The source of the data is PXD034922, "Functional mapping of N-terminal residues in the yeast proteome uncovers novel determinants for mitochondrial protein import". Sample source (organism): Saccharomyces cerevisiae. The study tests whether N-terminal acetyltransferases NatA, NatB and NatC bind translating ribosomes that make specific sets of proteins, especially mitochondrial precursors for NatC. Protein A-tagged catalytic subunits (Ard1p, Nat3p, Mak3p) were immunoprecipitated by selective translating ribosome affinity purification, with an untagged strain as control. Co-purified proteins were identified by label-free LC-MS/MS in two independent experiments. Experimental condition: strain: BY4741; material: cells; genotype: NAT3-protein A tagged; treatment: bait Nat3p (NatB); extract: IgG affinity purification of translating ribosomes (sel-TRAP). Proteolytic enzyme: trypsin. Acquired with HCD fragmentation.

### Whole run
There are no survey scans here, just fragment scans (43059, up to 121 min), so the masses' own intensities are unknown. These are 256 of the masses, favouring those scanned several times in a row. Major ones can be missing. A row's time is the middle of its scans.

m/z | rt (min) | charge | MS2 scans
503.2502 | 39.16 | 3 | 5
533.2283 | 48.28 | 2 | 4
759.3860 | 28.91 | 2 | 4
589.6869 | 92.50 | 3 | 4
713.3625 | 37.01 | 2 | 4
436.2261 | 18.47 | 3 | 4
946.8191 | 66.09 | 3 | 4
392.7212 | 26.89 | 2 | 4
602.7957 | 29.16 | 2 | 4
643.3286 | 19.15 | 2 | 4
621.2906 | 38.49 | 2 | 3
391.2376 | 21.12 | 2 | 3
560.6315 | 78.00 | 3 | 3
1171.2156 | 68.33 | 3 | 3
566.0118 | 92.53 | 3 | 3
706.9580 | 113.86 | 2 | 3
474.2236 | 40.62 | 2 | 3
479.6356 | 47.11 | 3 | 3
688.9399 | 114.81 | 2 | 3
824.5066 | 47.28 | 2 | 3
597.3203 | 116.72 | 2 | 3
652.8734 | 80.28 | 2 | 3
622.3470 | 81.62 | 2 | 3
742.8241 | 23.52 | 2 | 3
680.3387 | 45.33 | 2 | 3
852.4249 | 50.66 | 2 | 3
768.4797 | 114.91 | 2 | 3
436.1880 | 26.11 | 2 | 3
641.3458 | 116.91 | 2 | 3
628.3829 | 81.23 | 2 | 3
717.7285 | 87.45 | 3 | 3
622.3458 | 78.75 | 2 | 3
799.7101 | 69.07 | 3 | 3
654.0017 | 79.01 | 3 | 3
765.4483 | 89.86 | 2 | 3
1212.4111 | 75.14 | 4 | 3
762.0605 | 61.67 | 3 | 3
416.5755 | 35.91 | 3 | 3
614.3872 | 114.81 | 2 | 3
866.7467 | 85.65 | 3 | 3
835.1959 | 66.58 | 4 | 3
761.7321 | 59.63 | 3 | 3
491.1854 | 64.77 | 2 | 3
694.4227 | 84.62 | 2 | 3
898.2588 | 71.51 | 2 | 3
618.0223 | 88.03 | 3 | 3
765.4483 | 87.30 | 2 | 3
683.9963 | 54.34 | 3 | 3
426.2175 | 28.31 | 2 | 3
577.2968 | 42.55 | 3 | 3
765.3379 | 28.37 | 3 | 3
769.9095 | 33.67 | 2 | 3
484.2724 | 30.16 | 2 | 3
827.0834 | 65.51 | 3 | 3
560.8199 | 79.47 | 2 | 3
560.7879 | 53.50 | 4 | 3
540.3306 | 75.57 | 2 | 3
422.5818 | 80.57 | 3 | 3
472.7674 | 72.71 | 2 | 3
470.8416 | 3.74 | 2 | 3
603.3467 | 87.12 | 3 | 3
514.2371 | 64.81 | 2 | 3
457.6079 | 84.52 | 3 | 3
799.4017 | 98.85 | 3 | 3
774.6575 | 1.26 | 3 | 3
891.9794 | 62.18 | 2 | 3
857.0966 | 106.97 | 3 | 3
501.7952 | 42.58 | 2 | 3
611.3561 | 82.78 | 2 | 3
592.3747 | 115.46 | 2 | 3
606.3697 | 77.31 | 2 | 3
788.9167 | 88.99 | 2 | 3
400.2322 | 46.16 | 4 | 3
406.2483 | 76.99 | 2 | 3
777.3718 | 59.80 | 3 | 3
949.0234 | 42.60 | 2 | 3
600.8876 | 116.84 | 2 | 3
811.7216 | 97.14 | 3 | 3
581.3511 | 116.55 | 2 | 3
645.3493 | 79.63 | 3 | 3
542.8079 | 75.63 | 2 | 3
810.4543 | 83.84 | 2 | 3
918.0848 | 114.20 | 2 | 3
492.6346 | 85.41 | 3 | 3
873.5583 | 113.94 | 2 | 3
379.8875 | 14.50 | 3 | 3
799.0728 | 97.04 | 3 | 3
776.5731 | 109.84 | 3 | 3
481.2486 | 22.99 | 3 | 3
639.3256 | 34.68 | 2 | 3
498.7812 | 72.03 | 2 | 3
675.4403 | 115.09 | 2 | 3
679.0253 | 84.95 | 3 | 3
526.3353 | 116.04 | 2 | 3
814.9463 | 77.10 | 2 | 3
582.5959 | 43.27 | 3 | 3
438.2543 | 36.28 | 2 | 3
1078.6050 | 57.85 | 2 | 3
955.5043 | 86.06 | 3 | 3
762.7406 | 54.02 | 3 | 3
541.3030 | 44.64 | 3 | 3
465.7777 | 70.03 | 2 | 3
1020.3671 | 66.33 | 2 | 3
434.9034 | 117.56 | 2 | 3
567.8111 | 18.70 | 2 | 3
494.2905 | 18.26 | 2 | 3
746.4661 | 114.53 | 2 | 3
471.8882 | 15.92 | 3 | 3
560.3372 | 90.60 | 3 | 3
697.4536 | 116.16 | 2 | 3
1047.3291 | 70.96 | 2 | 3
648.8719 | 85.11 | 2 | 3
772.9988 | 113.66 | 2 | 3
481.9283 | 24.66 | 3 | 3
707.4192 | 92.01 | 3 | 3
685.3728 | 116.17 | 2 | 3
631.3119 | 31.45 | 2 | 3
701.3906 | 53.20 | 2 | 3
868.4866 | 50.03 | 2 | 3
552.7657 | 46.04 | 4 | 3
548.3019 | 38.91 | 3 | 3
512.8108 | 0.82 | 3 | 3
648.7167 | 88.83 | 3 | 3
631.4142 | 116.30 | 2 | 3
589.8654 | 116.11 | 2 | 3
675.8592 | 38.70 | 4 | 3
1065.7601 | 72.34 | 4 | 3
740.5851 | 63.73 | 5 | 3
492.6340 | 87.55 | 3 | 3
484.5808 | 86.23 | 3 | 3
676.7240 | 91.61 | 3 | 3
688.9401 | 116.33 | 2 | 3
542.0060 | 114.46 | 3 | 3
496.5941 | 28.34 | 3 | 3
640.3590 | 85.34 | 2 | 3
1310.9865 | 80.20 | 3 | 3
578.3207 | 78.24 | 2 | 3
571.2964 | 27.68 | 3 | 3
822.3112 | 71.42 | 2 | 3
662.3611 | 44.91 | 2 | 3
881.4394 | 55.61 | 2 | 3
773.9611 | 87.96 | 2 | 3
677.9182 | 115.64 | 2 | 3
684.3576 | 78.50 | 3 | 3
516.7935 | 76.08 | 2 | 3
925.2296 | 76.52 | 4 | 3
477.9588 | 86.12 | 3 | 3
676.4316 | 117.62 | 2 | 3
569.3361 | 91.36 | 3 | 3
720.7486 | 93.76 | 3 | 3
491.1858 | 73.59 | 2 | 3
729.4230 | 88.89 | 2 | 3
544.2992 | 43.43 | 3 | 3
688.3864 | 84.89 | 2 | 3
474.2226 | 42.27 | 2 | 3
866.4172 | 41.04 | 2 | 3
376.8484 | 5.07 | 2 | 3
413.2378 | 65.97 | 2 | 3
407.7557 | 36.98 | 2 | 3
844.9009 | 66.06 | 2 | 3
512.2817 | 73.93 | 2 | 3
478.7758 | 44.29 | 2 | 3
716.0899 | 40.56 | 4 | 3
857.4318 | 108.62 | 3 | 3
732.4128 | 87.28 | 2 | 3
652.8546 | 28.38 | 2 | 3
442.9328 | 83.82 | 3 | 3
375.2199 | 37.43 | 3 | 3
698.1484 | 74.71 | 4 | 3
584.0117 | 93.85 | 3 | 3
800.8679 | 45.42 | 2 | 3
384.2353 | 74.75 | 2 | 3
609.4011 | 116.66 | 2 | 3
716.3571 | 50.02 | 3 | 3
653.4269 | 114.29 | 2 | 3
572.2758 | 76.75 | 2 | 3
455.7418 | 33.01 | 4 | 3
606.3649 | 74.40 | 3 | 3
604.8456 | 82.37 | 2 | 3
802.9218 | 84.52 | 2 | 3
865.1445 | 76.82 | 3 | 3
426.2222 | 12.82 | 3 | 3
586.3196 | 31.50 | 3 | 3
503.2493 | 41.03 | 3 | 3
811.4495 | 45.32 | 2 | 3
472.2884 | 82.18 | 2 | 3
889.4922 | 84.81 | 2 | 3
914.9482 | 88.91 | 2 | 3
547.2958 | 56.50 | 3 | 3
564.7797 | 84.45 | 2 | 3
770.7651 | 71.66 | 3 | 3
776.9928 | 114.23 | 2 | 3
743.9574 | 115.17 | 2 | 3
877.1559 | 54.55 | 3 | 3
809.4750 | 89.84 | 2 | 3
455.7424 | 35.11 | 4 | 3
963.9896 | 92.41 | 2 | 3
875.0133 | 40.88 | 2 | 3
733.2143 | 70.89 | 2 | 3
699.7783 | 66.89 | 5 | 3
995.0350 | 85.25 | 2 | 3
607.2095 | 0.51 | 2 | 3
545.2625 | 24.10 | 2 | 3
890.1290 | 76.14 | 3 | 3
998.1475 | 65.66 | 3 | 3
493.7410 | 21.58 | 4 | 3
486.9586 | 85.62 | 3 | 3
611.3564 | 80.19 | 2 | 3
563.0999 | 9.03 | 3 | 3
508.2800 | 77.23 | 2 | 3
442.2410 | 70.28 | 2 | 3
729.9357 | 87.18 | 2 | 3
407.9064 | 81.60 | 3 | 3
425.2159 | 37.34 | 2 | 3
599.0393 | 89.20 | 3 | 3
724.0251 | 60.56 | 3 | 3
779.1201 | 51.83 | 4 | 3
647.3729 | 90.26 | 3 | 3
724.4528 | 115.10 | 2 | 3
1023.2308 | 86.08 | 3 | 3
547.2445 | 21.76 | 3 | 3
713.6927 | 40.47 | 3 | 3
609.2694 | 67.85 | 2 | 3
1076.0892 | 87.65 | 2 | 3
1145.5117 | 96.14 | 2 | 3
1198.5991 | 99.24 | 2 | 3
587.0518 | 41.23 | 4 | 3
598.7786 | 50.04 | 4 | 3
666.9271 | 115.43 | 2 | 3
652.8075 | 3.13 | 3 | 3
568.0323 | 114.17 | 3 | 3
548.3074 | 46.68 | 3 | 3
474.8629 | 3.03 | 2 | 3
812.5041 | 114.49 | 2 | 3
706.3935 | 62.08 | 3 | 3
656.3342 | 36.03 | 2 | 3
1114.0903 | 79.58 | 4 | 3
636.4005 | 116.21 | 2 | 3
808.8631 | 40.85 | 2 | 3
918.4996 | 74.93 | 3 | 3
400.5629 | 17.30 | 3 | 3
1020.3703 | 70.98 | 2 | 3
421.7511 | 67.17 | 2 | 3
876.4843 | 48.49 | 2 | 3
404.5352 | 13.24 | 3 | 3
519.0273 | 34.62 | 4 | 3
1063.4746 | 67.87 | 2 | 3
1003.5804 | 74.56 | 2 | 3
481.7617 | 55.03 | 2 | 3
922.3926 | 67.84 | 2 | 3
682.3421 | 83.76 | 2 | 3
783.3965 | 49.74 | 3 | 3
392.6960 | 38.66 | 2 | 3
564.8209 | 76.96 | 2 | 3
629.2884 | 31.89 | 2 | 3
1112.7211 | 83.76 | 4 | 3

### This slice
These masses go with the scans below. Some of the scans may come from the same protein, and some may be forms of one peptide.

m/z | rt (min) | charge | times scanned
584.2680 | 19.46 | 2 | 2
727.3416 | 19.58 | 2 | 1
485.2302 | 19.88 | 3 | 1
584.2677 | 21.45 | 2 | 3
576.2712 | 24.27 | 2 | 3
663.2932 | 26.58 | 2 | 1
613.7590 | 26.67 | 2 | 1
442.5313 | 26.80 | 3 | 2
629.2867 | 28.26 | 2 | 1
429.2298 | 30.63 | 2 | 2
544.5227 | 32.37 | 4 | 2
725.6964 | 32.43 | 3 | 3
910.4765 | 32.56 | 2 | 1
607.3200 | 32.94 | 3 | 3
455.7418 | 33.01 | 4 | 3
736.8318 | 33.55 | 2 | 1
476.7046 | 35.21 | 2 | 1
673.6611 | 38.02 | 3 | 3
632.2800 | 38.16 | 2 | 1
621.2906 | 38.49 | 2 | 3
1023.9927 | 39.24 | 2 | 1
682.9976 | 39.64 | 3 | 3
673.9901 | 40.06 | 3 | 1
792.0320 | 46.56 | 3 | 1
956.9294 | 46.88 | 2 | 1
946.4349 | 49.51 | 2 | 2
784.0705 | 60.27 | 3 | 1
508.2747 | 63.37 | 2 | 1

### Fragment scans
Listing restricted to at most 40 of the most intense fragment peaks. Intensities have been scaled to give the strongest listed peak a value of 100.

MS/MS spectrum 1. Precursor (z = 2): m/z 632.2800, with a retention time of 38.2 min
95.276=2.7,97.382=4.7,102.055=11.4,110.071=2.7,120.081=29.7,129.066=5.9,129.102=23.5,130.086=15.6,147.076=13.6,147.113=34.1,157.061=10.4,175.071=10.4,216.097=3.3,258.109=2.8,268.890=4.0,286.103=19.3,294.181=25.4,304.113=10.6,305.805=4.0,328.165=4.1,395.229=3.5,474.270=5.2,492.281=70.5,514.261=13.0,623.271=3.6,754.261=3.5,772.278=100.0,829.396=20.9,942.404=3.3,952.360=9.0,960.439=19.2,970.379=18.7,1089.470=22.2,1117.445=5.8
Candidate: SSEMTVDPTFK and a sodium ion in place of a proton (+21.982 Da), position not fixed by the fragments (strong)
Peak labels: 102.055 [imm. E] | 120.081 [imm. F] | 129.102 [y1-H2O] | 130.086 [y1-NH3] | 147.076 [a2] | 147.113 [y1] | 157.061 [b2-H2O] | 175.071 [b2] | 286.103 [b3-H2O] | 294.181 [y2] | 304.113 [b3] | 395.229 [y3] | 474.270 [y4-H2O] | 492.281 [y4] | 623.271 [p-H2O++] | 754.261 [b7-H2O] | 772.278 [b7] | 952.360 [b9-H2O] | 960.439 [y8] | 970.379 [b9] | 1117.445 [b10]

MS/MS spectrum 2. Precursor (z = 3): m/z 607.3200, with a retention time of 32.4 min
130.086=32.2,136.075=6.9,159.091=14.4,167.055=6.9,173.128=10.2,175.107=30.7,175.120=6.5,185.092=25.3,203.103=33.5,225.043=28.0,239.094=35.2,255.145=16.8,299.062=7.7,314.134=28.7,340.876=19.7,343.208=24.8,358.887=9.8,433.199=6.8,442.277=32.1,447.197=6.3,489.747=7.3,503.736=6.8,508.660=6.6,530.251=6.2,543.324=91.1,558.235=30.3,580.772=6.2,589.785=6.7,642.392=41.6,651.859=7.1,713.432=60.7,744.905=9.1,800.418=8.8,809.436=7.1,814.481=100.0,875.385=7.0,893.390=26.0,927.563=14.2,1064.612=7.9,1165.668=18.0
Candidate: TTEWHTHITAVTVAPR (very strong)
Peak labels: 159.091 [imm. W] | 175.107 [a2] | 175.120 [y1] | 185.092 [b2-H2O] | 203.103 [b2] | 255.145 [y2-NH3] | 314.134 [b3-H2O] | 343.208 [y3] | 442.277 [y4] | 447.197 [b7++] | 503.736 [b8++] | 543.324 [y5] | 580.772 [b10-H2O++] | 589.785 [b10++] | 642.392 [y6] | 651.859 [y12++] | 713.432 [y7] | 744.905 [y13++] | 800.418 [y14-H2O++] | 809.436 [y14++] | 814.481 [y8] | 875.385 [b7-H2O] | 893.390 [b7] | 927.563 [y9] | 1064.612 [y10] | 1165.668 [y11]

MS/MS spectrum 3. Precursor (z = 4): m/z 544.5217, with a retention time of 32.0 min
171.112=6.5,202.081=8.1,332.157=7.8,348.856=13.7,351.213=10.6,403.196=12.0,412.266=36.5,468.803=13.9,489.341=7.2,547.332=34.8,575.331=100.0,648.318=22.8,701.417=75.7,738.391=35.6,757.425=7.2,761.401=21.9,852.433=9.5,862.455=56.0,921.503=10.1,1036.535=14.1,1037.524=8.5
Candidate: RVVGYYNSAEDGYPDTLKK (strong)
Peak labels: 202.081 [int(NS)] | 351.213 [y6++] | 412.266 [b4] | 489.341 [y4] | 547.332 [a5] | 575.331 [b5] | 701.417 [y6] | 738.391 [b6] | 852.433 [b7] | 921.503 [y8] | 1036.535 [y9]

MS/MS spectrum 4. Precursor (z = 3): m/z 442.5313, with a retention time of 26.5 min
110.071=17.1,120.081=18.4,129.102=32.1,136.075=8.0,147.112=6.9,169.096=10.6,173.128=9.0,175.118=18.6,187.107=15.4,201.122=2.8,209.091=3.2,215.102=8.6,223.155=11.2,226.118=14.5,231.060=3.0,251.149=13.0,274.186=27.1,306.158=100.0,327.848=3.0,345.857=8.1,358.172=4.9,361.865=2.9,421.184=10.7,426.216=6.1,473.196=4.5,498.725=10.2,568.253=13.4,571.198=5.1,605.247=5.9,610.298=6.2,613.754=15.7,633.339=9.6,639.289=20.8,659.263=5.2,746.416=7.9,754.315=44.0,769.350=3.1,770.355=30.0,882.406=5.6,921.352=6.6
Candidate: VDDNKDAFDMR (very strong)
Peak labels: 120.081 [imm. F] | 175.118 [y1] | 187.107 [a2] | 215.102 [b2] | 231.060 [int(DD)] | 306.158 [y2] | 358.172 [int(DNK)] | 421.184 [y3] | 473.196 [int(DDNK)] | 498.725 [y8++] | 568.253 [y4] | 605.247 [y10-NH3++] | 613.754 [y10++] | 639.289 [y5] | 754.315 [y6] | 882.406 [y7]

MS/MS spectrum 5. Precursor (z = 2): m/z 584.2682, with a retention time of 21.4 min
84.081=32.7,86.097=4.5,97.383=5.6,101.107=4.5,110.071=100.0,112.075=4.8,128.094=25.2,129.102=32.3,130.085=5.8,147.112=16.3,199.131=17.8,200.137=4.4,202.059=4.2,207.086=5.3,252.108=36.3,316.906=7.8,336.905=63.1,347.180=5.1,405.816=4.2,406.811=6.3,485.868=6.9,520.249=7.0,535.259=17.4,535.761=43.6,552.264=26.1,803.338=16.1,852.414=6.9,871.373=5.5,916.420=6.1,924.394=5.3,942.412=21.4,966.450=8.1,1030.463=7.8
Candidate: HNISGYM[+15.9949]MAK (moderate); or HNISGYMM[+15.9949]AK (very weak)
Peak labels for the first candidate: 84.081 [imm. K-NH3] | 86.097 [imm. L/I] | 101.107 [imm. K] | 110.071 [imm. H] | 129.102 [y1-H2O] | 130.085 [y1-NH3] | 147.112 [y1] | 200.137 [y2-H2O] | 252.108 [b2] | 347.180 [b3-H2O] | 552.264 [p-CH4SO++] | 803.338 [y7] | 916.420 [y8] | 1030.463 [y9]

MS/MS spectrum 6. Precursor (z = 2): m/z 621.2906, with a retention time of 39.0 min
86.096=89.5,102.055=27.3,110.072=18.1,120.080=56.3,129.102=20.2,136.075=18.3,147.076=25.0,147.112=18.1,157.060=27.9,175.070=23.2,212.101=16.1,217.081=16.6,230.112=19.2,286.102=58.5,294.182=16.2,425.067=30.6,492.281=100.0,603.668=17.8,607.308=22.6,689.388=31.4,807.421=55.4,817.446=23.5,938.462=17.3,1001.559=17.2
Relative to scan 1, this peptide measures about 21.98 Da lighter. The peaks in common include that scan's b2, y1, y2 and y4. Shifted by that mass: scan 1's y8 to 938.462.
Candidate: SSEMTVDPTFK (very strong)
Peak labels: 102.055 [imm. E] | 120.080 [imm. F] | 129.102 [y1-H2O] | 147.076 [a2] | 147.112 [y1] | 157.060 [b2-H2O] | 175.070 [b2] | 217.081 [int(SE)] | 286.102 [b3-H2O] | 294.182 [y2] | 492.281 [y4] | 607.308 [y5] | 807.421 [y7] | 938.462 [y8]

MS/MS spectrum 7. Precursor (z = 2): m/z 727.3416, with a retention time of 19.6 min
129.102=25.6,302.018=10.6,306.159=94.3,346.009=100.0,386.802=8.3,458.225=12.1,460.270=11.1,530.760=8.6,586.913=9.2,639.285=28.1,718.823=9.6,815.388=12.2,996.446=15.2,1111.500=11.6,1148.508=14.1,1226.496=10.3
Candidate: KVDDNKDAFDMR (strong)
Peak labels: 306.159 [y2] | 458.225 [b4] | 639.285 [y5] | 718.823 [p-NH3++] | 815.388 [b7] | 996.446 [y8] | 1111.500 [y9] | 1148.508 [b10] | 1226.496 [y10]

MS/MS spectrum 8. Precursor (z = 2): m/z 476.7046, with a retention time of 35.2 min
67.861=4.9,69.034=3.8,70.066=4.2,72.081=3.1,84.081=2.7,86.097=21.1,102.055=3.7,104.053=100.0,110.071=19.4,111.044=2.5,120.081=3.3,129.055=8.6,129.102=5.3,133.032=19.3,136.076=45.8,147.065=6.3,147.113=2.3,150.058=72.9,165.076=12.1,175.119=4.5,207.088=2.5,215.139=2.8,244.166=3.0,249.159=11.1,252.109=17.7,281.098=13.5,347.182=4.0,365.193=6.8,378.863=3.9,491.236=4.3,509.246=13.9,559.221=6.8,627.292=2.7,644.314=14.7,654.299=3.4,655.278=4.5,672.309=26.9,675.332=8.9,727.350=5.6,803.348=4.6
Candidate: HNISGYMM (very strong)
Peak labels: 86.097 [imm. L/I] | 104.053 [imm. M] | 110.071 [imm. H] | 136.076 [imm. Y] | 150.058 [y1] | 252.109 [b2] | 281.098 [y2] | 347.182 [b3-H2O] | 365.193 [b3] | 491.236 [b5-H2O] | 509.246 [b5] | 644.314 [a6] | 654.299 [b6-H2O] | 655.278 [b6-NH3] | 672.309 [b6] | 803.348 [b7]

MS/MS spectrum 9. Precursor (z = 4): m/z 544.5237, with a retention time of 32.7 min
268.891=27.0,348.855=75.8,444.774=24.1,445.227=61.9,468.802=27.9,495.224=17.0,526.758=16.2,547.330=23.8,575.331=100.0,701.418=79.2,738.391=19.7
Same precursor as scan 3. Shared peaks include that scan's b5, b6 and y6.
Candidate: RVVGYYNSAEDGYPDTLKK (weak)
Peak labels: 575.331 [b5] | 701.418 [y6] | 738.391 [b6]

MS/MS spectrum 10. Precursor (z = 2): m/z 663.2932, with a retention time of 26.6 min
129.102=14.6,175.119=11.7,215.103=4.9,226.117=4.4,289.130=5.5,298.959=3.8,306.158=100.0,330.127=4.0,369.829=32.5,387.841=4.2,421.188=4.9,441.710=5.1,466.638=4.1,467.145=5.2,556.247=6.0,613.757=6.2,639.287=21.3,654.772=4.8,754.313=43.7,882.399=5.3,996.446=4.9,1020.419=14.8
The same neutral mass as scan 4, at another charge and at about the same time. The peaks in common include that scan's b2, y1, y2, y3, y5, y6, y7 and y10++.
Candidate: VDDNKDAFDMR (very strong)
Peak labels: 175.119 [y1] | 215.103 [b2] | 289.130 [y2-NH3] | 306.158 [y2] | 330.127 [b3] | 421.188 [y3] | 441.710 [y7++] | 556.247 [y9++] | 613.757 [y10++] | 639.287 [y5] | 654.772 [p-NH3++] | 754.313 [y6] | 882.399 [y7] | 996.446 [y8] | 1020.419 [b9]

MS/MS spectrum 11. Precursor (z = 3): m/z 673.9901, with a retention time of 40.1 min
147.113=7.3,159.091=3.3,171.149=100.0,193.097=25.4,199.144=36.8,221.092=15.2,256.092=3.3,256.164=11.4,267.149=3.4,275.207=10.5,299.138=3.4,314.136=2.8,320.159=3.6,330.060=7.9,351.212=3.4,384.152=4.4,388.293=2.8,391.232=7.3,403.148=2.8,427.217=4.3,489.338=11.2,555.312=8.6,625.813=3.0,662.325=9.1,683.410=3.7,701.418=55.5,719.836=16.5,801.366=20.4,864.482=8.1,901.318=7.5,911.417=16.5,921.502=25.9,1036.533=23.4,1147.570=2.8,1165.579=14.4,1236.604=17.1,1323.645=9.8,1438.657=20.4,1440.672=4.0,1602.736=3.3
Relative to scan 3, the neutral mass is about 155.11 Da lighter. Shared peaks include scan 3's y4, y6, y6++, y8 and y9.
Candidate: VVGYYN[+0.9840]SAEDGYPDTLKK (very strong)
Peak labels: 147.113 [y1] | 171.149 [a2] | 193.097 [int(GY-CO)] | 199.144 [b2] | 221.092 [int(GY)] | 256.164 [b3] | 275.207 [y2] | 314.136 [int(PDT)] | 320.159 [int(VGY)] | 351.212 [y6++] | 384.152 [int(GYY)] | 388.293 [y3] | 403.148 [int(N[+0.9840]SAE)] | 427.217 [int(PDTL)] | 489.338 [y4] | 555.312 [int(PDTLK)] | 662.325 [y12++] | 683.410 [y6-H2O] | 701.418 [y6] | 719.836 [y13++] | 801.366 [y14++] | 864.482 [y7] | 911.417 [y16++] | 921.502 [y8] | 1036.533 [y9] | 1147.570 [y10-H2O] | 1165.579 [y10] | 1236.604 [y11] | 1323.645 [y12] | 1438.657 [y13]

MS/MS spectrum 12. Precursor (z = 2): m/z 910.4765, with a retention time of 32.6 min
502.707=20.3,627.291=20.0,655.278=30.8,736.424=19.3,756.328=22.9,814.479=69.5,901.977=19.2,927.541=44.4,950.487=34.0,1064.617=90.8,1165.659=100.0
The same neutral mass as scan 2, in a different charge state and at about the same time. Recurring here: scan 2's y8, y10 and y11.
Candidate: TTEWHTHITAVTVAPR (weak)
Peak labels: 655.278 [b5] | 756.328 [b6] | 814.479 [y8] | 901.977 [p-NH3++] | 1064.617 [y10] | 1165.659 [y11]

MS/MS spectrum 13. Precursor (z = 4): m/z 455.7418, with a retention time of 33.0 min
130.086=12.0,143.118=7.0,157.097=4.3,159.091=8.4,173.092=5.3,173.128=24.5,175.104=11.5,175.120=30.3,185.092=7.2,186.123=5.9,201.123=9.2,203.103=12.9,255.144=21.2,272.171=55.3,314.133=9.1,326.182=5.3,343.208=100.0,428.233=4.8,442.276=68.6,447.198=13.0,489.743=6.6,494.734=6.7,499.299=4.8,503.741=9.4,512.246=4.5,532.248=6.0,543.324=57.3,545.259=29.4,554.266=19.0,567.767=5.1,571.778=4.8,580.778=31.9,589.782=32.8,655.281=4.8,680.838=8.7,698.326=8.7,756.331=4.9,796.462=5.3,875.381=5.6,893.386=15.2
Same neutral mass as scan 2, at another charge. Shared peaks include scan 2's b7, b7++, b8++, b10++, y1, y3, y4 and y5.
Candidate: TTEWHTHITAVTVAPR (very strong)
Peak labels: 159.091 [imm. W] | 173.092 [int(TA)] | 173.128 [int(VT-CO)] | 175.120 [y1] | 185.092 [b2-H2O] | 201.123 [int(VT)] | 203.103 [b2] | 255.144 [y2-NH3] | 272.171 [y2] | 314.133 [b3-H2O] | 326.182 [y3-NH3] | 343.208 [y3] | 442.276 [y4] | 447.198 [b7++] | 494.734 [b8-H2O++] | 503.741 [b8++] | 543.324 [y5] | 545.259 [b9-H2O++] | 554.266 [b9++] | 580.778 [b10-H2O++] | 589.782 [b10++] | 655.281 [b5] | 680.838 [b12-H2O++] | 756.331 [b6] | 796.462 [y8-H2O] | 875.381 [b7-H2O] | 893.386 [b7]

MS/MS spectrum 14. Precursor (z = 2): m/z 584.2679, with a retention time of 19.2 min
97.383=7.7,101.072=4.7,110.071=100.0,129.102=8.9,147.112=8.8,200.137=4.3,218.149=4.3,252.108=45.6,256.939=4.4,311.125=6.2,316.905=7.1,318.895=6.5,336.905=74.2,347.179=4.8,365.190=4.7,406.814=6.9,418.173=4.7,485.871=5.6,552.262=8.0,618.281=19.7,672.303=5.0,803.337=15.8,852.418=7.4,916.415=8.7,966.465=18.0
Compared with scan 8, the neutral mass is about 215.13 Da heavier. The peaks in common include scan 8's b2, b3 and b6.
Candidate: HNISGYM[+15.9949]MAK (strong); or HNISGYMM[+15.9949]AK (very weak)
Peak labels for the first candidate: 110.071 [imm. H] | 129.102 [y1-H2O] | 147.112 [y1] | 200.137 [y2-H2O] | 218.149 [y2] | 252.108 [b2] | 347.179 [b3-H2O] | 365.190 [b3] | 552.262 [p-CH4SO++] | 672.303 [b6] | 803.337 [y7] | 852.418 [y8-CH4SO] | 916.415 [y8] | 966.465 [y9-CH4SO]

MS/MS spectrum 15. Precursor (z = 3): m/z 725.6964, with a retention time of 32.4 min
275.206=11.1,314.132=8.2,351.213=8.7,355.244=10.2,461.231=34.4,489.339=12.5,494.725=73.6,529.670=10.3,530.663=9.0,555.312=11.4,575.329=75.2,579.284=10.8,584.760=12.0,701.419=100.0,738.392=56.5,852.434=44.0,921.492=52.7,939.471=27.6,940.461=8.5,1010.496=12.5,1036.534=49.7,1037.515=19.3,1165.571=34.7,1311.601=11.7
The same neutral mass as scan 3, at another charge and at about the same time. Recurring here: scan 3's b5, b6, b7, y4, y6, y6++ and y9.
Candidate: RVVGYYNSAEDGYPDTLKK (very strong)
Peak labels: 275.206 [y2] | 314.132 [int(PDT)] | 351.213 [y6++] | 355.244 [b3] | 461.231 [b8-H2O++] | 489.339 [y4] | 555.312 [int(PDTLK)] | 575.329 [b5] | 701.419 [y6] | 738.392 [b6] | 852.434 [b7] | 939.471 [b8] | 1010.496 [b9] | 1036.534 [y9] | 1165.571 [y10] | 1311.601 [b12]

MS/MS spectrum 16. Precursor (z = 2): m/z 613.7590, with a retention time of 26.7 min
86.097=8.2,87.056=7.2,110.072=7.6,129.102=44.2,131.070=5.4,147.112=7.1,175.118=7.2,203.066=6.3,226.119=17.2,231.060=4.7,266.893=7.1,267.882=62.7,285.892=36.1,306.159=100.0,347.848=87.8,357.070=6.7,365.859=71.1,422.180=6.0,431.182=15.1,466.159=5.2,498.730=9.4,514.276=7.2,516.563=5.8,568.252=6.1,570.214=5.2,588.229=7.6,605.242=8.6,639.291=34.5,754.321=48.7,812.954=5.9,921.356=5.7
Against scan 10, the neutral mass is about 99.07 Da lighter. Shared peaks include scan 10's y1, y2, y5 and y6. Shifted by that mass: scan 10's b3 to 231.060 (b2 here), b9 to 921.356 (b8 here).
Candidate: DDNKDAFDMR (very strong)
Peak labels: 87.056 [imm. N] | 175.118 [y1] | 203.066 [a2] | 231.060 [b2] | 306.159 [y2] | 498.730 [y8++] | 568.252 [y4] | 570.214 [b5-H2O] | 588.229 [b5] | 605.242 [p-NH3++] | 639.291 [y5] | 754.321 [y6] | 921.356 [b8]

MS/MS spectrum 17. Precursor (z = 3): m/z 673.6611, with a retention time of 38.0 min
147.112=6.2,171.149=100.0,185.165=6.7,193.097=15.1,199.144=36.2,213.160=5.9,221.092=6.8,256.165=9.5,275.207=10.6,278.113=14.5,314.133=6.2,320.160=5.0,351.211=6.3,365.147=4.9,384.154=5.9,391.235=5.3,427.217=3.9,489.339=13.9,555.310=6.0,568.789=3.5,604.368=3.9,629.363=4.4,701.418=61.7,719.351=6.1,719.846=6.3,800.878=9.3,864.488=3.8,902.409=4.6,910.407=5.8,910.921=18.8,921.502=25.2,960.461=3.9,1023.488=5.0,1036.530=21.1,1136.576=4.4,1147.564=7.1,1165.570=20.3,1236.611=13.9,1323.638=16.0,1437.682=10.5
Compared with scan 11, this peptide measures about 0.99 Da lighter. Shared peaks include scan 11's y6, y6++, y7, y8, y9, y10, y11 and y12. Shifted by that mass, divided by the ion's charge: that scan's y13 to 1437.682, y13++ to 719.351, y14++ to 800.878, y16++ to 910.921.
Candidate: VVGYYNSAEDGYPDTLKK (very strong)
Peak labels: 147.112 [y1] | 171.149 [a2] | 193.097 [int(GY-CO)] | 199.144 [b2] | 221.092 [int(GY)] | 256.165 [b3] | 275.207 [y2] | 278.113 [int(YN)] | 314.133 [int(PDT)] | 320.160 [int(VGY)] | 351.211 [y6++] | 365.147 [int(YNS)] | 384.154 [int(GYY)] | 427.217 [int(PDTL)] | 489.339 [y4] | 555.310 [int(PDTLK)] | 604.368 [y5] | 701.418 [y6] | 719.351 [y13++] | 719.846 [y13++ iso1] | 800.878 [y14++] | 864.488 [y7] | 902.409 [y16-NH3++] | 910.921 [y16++] | 921.502 [y8] | 960.461 [y17++] | 1036.530 [y9] | 1147.564 [y10-H2O] | 1165.570 [y10] | 1236.611 [y11] | 1323.638 [y12] | 1437.682 [y13]

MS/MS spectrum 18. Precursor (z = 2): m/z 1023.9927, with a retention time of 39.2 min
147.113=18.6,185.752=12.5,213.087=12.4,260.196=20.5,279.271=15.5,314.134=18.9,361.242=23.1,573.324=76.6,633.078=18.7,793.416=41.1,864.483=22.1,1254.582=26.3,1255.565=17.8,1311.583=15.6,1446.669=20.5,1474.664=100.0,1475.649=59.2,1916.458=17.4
Compared with scan 15, this peptide measures about 128.10 Da lighter. Shared peaks include that scan's b12. Moved by the same mass: scan 15's y2 to 147.113 (y1 here), y4 to 361.242 (y3 here), y6 to 573.324 (y5 here).
Candidate: RVVGYYNSAEDGYPDTLK (strong)
Peak labels: 147.113 [y1] | 213.087 [int(PD)] | 260.196 [y2] | 314.134 [int(PDT)] | 361.242 [y3] | 573.324 [y5] | 793.416 [y7] | 1254.582 [b11] | 1311.583 [b12] | 1446.669 [a13] | 1474.664 [b13]

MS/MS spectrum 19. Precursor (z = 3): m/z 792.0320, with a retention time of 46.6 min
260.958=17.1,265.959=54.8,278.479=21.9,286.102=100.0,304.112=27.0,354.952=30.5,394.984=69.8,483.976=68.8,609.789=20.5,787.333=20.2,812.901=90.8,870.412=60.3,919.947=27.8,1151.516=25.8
Candidate: SSEMTVDPTFKHNISGYMMAK (strong)
Peak labels: 286.102 [b3-H2O] | 304.112 [b3] | 787.333 [y7] | 812.901 [y14++] | 870.412 [y15++] | 919.947 [y16++] | 1151.516 [y10]

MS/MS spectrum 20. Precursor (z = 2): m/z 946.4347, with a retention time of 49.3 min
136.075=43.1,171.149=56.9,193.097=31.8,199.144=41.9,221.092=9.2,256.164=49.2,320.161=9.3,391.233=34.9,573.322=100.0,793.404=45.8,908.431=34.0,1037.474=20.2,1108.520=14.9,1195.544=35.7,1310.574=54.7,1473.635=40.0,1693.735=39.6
Against scan 11, this peptide measures about 128.09 Da lighter. Recurring here: scan 11's b2 and b3. Shifted by that mass: scan 11's y6 to 573.322 (y5 here), y8 to 793.404 (y7 here), y9 to 908.431 (y8 here), y10 to 1037.474 (y9 here), y11 to 1108.520 (y10 here).
Candidate: VVGYYN[+0.9840]SAEDGYPDTLK (very strong)
Peak labels: 136.075 [imm. Y] | 171.149 [a2] | 193.097 [int(GY-CO)] | 199.144 [b2] | 221.092 [int(GY)] | 256.164 [b3] | 320.161 [int(VGY)] | 573.322 [y5] | 793.404 [y7] | 908.431 [y8] | 1037.474 [y9] | 1108.520 [y10] | 1195.544 [y11] | 1310.574 [y12] | 1473.635 [y13] | 1693.735 [y15]

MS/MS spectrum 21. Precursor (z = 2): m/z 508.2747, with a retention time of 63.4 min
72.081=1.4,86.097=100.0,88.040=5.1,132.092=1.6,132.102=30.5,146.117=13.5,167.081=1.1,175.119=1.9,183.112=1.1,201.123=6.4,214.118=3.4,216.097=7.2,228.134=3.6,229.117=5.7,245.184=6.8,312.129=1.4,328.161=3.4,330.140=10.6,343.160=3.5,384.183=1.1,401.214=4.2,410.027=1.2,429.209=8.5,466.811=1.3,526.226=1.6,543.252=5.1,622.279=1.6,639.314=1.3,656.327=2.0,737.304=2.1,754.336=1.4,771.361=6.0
Candidate: TNNVNLDIL (very strong)
Peak labels: 72.081 [imm. V] | 86.097 [imm. L/I] | 88.040 [imm. D] | 132.102 [y1] | 201.123 [int(LD-CO)] | 214.118 [int(NV)] | 216.097 [b2] | 228.134 [int(NL)] | 229.117 [int(LD)] | 245.184 [y2] | 312.129 [b3-H2O] | 328.161 [int(NNV)] | 330.140 [b3] | 343.160 [int(NLD)] | 401.214 [a4] | 429.209 [b4] | 526.226 [b5-NH3] | 543.252 [b5] | 639.314 [b6-NH3] | 754.336 [b7-NH3] | 771.361 [b7]

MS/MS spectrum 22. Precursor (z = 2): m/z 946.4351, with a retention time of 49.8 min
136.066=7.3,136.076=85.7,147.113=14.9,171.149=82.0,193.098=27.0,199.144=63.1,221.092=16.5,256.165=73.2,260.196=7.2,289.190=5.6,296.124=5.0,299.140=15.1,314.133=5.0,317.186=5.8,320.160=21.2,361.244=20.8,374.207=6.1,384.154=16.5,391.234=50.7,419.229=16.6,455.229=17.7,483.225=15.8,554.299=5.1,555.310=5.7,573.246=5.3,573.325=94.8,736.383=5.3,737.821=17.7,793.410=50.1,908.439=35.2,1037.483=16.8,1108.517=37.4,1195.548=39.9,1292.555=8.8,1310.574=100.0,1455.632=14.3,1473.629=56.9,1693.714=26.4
The same precursor as scan 20. Shared peaks include that scan's y7, y8, y9, y10, y11, y12, y13 and y15.
Candidate: VVGYYN[+0.9840]SAEDGYPDTLK (very strong)
Peak labels: 136.076 [imm. Y] | 147.113 [y1] | 171.149 [a2] | 193.098 [int(GY-CO)] | 199.144 [b2] | 221.092 [int(GY)] | 256.165 [b3] | 260.196 [y2] | 296.124 [int(PDT-H2O)] | 314.133 [int(PDT)] | 320.160 [int(VGY)] | 361.244 [y3] | 384.154 [int(GYY)] | 391.234 [a4] | 419.229 [b4] | 483.225 [int(VGYY)] | 555.310 [y5-H2O] | 573.325 [y5] | 736.383 [y6] | 793.410 [y7] | 908.439 [y8] | 1037.483 [y9] | 1108.517 [y10] | 1195.548 [y11] | 1292.555 [y12-H2O] | 1310.574 [y12] | 1455.632 [y13-H2O] | 1473.629 [y13] | 1693.714 [y15]

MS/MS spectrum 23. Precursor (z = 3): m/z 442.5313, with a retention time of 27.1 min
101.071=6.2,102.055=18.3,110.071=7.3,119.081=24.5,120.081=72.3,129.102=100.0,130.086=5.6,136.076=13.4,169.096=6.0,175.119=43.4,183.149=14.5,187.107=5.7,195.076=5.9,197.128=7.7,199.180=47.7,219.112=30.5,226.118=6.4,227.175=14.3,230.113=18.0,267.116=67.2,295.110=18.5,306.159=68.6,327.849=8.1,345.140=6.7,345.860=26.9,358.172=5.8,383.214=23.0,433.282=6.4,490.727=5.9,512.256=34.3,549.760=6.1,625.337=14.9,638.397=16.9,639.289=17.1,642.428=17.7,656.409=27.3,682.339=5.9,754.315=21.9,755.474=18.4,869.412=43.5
Same precursor as scan 4. Recurring here: that scan's y1, y2, y5 and y6.
Candidate: VDDNKDAFDMR (strong)
Peak labels: 120.081 [imm. F] | 175.119 [y1] | 187.107 [a2] | 306.159 [y2] | 358.172 [int(DNK)] | 639.289 [y5] | 754.315 [y6]

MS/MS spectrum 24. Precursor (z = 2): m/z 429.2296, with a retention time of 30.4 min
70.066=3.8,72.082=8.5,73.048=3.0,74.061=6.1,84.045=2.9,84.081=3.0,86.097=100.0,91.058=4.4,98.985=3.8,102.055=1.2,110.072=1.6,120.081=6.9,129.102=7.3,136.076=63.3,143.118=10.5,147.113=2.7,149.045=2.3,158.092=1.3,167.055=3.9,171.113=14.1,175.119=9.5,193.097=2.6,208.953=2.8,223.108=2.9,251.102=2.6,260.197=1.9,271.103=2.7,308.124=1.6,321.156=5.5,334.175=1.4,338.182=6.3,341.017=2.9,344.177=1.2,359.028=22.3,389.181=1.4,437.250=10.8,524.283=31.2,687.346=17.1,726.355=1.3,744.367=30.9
Candidate: LGYSVYR (very strong)
Peak labels: 72.082 [imm. V] | 86.097 [imm. L/I] | 136.076 [imm. Y] | 143.118 [a2] | 158.092 [y1-NH3] | 171.113 [b2] | 175.119 [y1] | 223.108 [int(YS-CO)] | 251.102 [int(YS)] | 308.124 [int(GYS)] | 321.156 [y2-NH3] | 334.175 [b3] | 338.182 [y2] | 344.177 [y5++] | 437.250 [y3] | 524.283 [y4] | 687.346 [y5] | 726.355 [y6-H2O] | 744.367 [y6]

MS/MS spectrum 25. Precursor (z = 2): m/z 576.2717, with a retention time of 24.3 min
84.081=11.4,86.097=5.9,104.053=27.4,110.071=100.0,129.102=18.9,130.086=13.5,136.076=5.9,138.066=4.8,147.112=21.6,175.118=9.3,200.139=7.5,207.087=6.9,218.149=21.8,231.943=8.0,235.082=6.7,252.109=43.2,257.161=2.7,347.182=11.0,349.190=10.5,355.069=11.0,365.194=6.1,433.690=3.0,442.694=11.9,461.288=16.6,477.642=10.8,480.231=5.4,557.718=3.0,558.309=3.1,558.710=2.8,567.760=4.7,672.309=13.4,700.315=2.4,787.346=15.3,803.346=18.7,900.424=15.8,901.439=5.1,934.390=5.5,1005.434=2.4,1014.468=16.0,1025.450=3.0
Compared with scan 14, this peptide measures about 15.99 Da lighter. The peaks in common include scan 14's b2, b3, b6, y1 and y2. Shifted by that mass: that scan's y7 to 787.346, y8 to 900.424.
Candidate: HNISGYMMAK (very strong)
Peak labels: 84.081 [imm. K-NH3] | 86.097 [imm. L/I] | 104.053 [imm. M] | 110.071 [imm. H] | 129.102 [y1-H2O] | 130.086 [y1-NH3] | 136.076 [imm. Y] | 147.112 [y1] | 200.139 [y2-H2O] | 218.149 [y2] | 235.082 [b2-NH3] | 252.109 [b2] | 347.182 [b3-H2O] | 349.190 [y3] | 365.194 [b3] | 480.231 [y4] | 567.760 [p-NH3++] | 672.309 [b6] | 700.315 [y6] | 787.346 [y7] | 803.346 [b7] | 900.424 [y8] | 934.390 [b8] | 1005.434 [b9] | 1014.468 [y9]

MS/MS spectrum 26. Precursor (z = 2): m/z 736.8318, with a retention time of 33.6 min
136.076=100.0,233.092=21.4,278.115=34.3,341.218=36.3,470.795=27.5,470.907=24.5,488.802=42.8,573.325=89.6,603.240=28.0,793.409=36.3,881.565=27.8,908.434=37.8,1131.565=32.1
Relative to scan 20, this peptide measures about 419.21 Da lighter. The peaks in common include that scan's y5, y7 and y8.
Candidate: YNSAEDGYPDTLK (strong)
Peak labels: 136.076 [imm. Y] | 278.115 [b2] | 573.325 [y5] | 793.409 [y7] | 908.434 [y8]

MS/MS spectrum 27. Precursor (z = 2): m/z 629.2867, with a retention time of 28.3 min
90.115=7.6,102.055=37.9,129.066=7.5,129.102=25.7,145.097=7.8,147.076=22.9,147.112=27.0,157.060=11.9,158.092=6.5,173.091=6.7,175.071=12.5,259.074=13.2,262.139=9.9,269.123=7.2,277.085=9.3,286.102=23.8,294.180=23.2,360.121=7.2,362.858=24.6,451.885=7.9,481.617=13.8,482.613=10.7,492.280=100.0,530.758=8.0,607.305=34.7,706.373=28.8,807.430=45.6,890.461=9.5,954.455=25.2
Against scan 6, the neutral mass is about 15.99 Da heavier. The peaks in common include that scan's b2, y1, y2, y4 and y5. Moved by the same mass: that scan's y8 to 954.455.
Candidate: SSEM[+15.9949]TVDPTFK (very strong)
Peak labels: 102.055 [imm. E] | 129.102 [y1-H2O] | 147.076 [a2] | 147.112 [y1] | 157.060 [b2-H2O] | 175.071 [b2] | 259.074 [int(EM[+15.9949]-H2O)] | 277.085 [int(EM[+15.9949])] | 286.102 [b3-H2O] | 294.180 [y2] | 492.280 [y4] | 607.305 [y5] | 706.373 [y6] | 890.461 [y8-CH4SO] | 954.455 [y8]

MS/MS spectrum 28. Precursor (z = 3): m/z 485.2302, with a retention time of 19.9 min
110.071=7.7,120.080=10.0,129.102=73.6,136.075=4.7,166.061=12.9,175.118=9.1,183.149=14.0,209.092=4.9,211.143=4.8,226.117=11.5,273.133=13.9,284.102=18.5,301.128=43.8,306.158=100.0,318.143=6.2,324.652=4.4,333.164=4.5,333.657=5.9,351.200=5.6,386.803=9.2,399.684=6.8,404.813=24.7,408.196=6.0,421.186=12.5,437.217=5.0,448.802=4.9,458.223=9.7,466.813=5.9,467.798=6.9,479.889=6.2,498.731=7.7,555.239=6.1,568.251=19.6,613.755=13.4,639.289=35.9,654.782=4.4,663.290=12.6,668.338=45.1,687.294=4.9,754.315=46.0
The same neutral mass as scan 7, at another charge and at about the same time. Shared peaks include scan 7's b4, y2 and y5.
Candidate: KVDDNKDAFDMR (very strong)
Peak labels: 120.080 [imm. F] | 175.118 [y1] | 211.143 [b2-NH3] | 306.158 [y2] | 399.684 [b7-NH3++] | 408.196 [b7++] | 421.186 [y3] | 458.223 [b4] | 498.731 [y8++] | 555.239 [b5-NH3] | 568.251 [y4] | 613.755 [y10++] | 639.289 [y5] | 654.782 [y11-NH3++] | 663.290 [y11++] | 754.315 [y6]

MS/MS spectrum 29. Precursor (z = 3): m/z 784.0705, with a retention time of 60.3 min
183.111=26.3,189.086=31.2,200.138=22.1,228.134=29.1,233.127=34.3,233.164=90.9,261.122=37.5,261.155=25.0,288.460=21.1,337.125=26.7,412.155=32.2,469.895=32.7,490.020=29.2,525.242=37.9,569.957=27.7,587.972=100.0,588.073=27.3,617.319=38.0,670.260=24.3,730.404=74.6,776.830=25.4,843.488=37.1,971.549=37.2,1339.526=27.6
Candidate: SEQSNIQHDLNLQILNLENK (strong)
Peak labels: 189.086 [a2] | 261.155 [y2] | 617.319 [y5] | 730.404 [y6] | 843.488 [y7] | 971.549 [y8]

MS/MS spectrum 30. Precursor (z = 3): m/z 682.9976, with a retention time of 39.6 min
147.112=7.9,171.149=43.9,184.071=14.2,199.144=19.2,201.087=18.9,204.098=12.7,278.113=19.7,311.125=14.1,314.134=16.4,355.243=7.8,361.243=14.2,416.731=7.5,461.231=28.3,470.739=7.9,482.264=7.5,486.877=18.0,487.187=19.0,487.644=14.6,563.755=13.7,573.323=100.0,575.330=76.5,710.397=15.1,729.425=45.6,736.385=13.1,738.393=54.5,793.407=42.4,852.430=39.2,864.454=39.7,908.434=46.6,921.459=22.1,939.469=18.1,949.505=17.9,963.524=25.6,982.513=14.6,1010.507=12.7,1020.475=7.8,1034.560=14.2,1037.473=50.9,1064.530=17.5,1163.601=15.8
Same neutral mass as scan 18, in a different charge state and at about the same time. Recurring here: scan 18's y1, y3, y5 and y7.
Candidate: RVVGYYNSAEDGYPDTLK (very strong)
Peak labels: 147.112 [y1] | 171.149 [int(VV-CO)] | 199.144 [int(VV)] | 201.087 [int(AE)] | 278.113 [int(YN)] | 314.134 [int(PDT)] | 355.243 [b3] | 361.243 [y3] | 461.231 [b8-H2O++] | 573.323 [y5] | 575.330 [b5] | 710.397 [a6] | 736.385 [y6] | 738.393 [b6] | 793.407 [y7] | 852.430 [b7] | 908.434 [y8] | 921.459 [b8-H2O] | 939.469 [b8] | 982.513 [a9] | 1010.507 [b9] | 1037.473 [y9]

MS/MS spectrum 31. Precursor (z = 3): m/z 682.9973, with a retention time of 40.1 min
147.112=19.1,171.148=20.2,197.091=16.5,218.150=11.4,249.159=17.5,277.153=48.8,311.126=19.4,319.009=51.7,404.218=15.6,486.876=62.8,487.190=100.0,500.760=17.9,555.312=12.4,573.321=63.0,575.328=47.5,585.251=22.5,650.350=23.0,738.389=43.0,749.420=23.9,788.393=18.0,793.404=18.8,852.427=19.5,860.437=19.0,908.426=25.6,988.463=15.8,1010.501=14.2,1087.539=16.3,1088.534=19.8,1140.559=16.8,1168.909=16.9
The same neutral mass as scan 18, in a different charge state. Shared peaks include scan 18's y1, y5 and y7.
Candidate: RVVGYYNSAEDGYPDTLK (strong)
Peak labels: 147.112 [y1] | 555.312 [y5-H2O] | 573.321 [y5] | 575.328 [b5] | 738.389 [b6] | 793.404 [y7] | 852.427 [b7] | 908.426 [y8] | 1010.501 [b9]

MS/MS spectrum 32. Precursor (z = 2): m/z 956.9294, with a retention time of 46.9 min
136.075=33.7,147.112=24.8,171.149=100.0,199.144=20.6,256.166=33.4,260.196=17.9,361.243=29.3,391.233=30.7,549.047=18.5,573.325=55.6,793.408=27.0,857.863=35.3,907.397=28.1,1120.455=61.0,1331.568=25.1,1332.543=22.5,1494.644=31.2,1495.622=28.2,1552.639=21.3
Compared with scan 22, this peptide measures about 20.99 Da heavier. The peaks in common include that scan's b2, b3, y1, y2, y3, y5 and y7. Shifted by that mass: that scan's y12 to 1331.568, y13 to 1494.644.
Candidate: VVGYYNSAEDGYPDTLK, carrying a sodium ion in place of a proton (+21.982 Da) at an undetermined site (strong)
Peak labels: 136.075 [imm. Y] | 147.112 [y1] | 171.149 [a2] | 199.144 [b2] | 256.166 [b3] | 260.196 [y2] | 361.243 [y3] | 573.325 [y5] | 793.408 [y7] | 857.863 [y15++] | 907.397 [y16++] | 1120.455 [b10] | 1331.568 [y12] | 1494.644 [y13]

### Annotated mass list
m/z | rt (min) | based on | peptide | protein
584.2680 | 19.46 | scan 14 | HNISGYM[+15.9949]MAK (site uncertain) | NAT3
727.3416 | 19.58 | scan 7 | KVDDNKDAFDMR | NAT3
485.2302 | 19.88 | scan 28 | KVDDNKDAFDMR | NAT3
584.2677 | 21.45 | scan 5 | HNISGYM[+15.9949]MAK (site uncertain) | NAT3
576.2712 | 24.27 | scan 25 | HNISGYMMAK | NAT3
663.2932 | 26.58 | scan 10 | VDDNKDAFDMR | NAT3
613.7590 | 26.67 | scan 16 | DDNKDAFDMR | NAT3
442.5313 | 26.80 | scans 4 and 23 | VDDNKDAFDMR | NAT3
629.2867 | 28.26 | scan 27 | SSEM[+15.9949]TVDPTFK | NAT3
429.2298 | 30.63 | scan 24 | LGYSVYR | NAT3
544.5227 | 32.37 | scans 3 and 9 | RVVGYYNSAEDGYPDTLKK | NAT3
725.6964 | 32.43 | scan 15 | RVVGYYNSAEDGYPDTLKK | NAT3
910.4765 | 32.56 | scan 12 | TTEWHTHITAVTVAPR (uncertain) | NAT3, if the peptide is right
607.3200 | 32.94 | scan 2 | TTEWHTHITAVTVAPR | NAT3
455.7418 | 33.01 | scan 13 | TTEWHTHITAVTVAPR | NAT3
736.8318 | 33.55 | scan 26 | YNSAEDGYPDTLK | NAT3
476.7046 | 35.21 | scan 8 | HNISGYMM | NAT3
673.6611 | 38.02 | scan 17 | VVGYYNSAEDGYPDTLKK | NAT3
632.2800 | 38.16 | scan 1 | SSEMTVDPTFK plus a sodium ion in place of a proton (+21.982 Da), site not determined | NAT3
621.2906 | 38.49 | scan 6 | SSEMTVDPTFK | NAT3
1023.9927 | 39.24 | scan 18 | RVVGYYNSAEDGYPDTLK | NAT3
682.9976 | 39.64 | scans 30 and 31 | RVVGYYNSAEDGYPDTLK | NAT3
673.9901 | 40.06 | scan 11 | VVGYYN[+0.9840]SAEDGYPDTLKK | NAT3
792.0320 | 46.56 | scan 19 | SSEMTVDPTFKHNISGYMMAK | NAT3
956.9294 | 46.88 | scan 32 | VVGYYNSAEDGYPDTLK with a sodium ion in place of a proton (+21.982 Da); the site is not settled | NAT3
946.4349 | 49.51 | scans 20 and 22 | VVGYYN[+0.9840]SAEDGYPDTLK | NAT3
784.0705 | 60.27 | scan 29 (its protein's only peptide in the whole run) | SEQSNIQHDLNLQILNLENK | SPC110 (rests on one peptide)
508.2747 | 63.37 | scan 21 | TNNVNLDIL | NAT3

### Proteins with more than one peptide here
- Scans 1, 2, 3, 4, 5, 6, 7, 8, 10, 11, 13, 14, 15, 16, 17, 18, 19, 20, 21, 22, 23, 24, 25, 26, 27, 28, 30, 31 and 32: 15 peptides of N-terminal acetyltransferase B complex catalytic subunit NAT3 (NAT3, Q06504). These scans cover residues 15-23, 46-66, 71-86 and 132-168 of its 195 residues. Scans 9 and 12 may belong here too.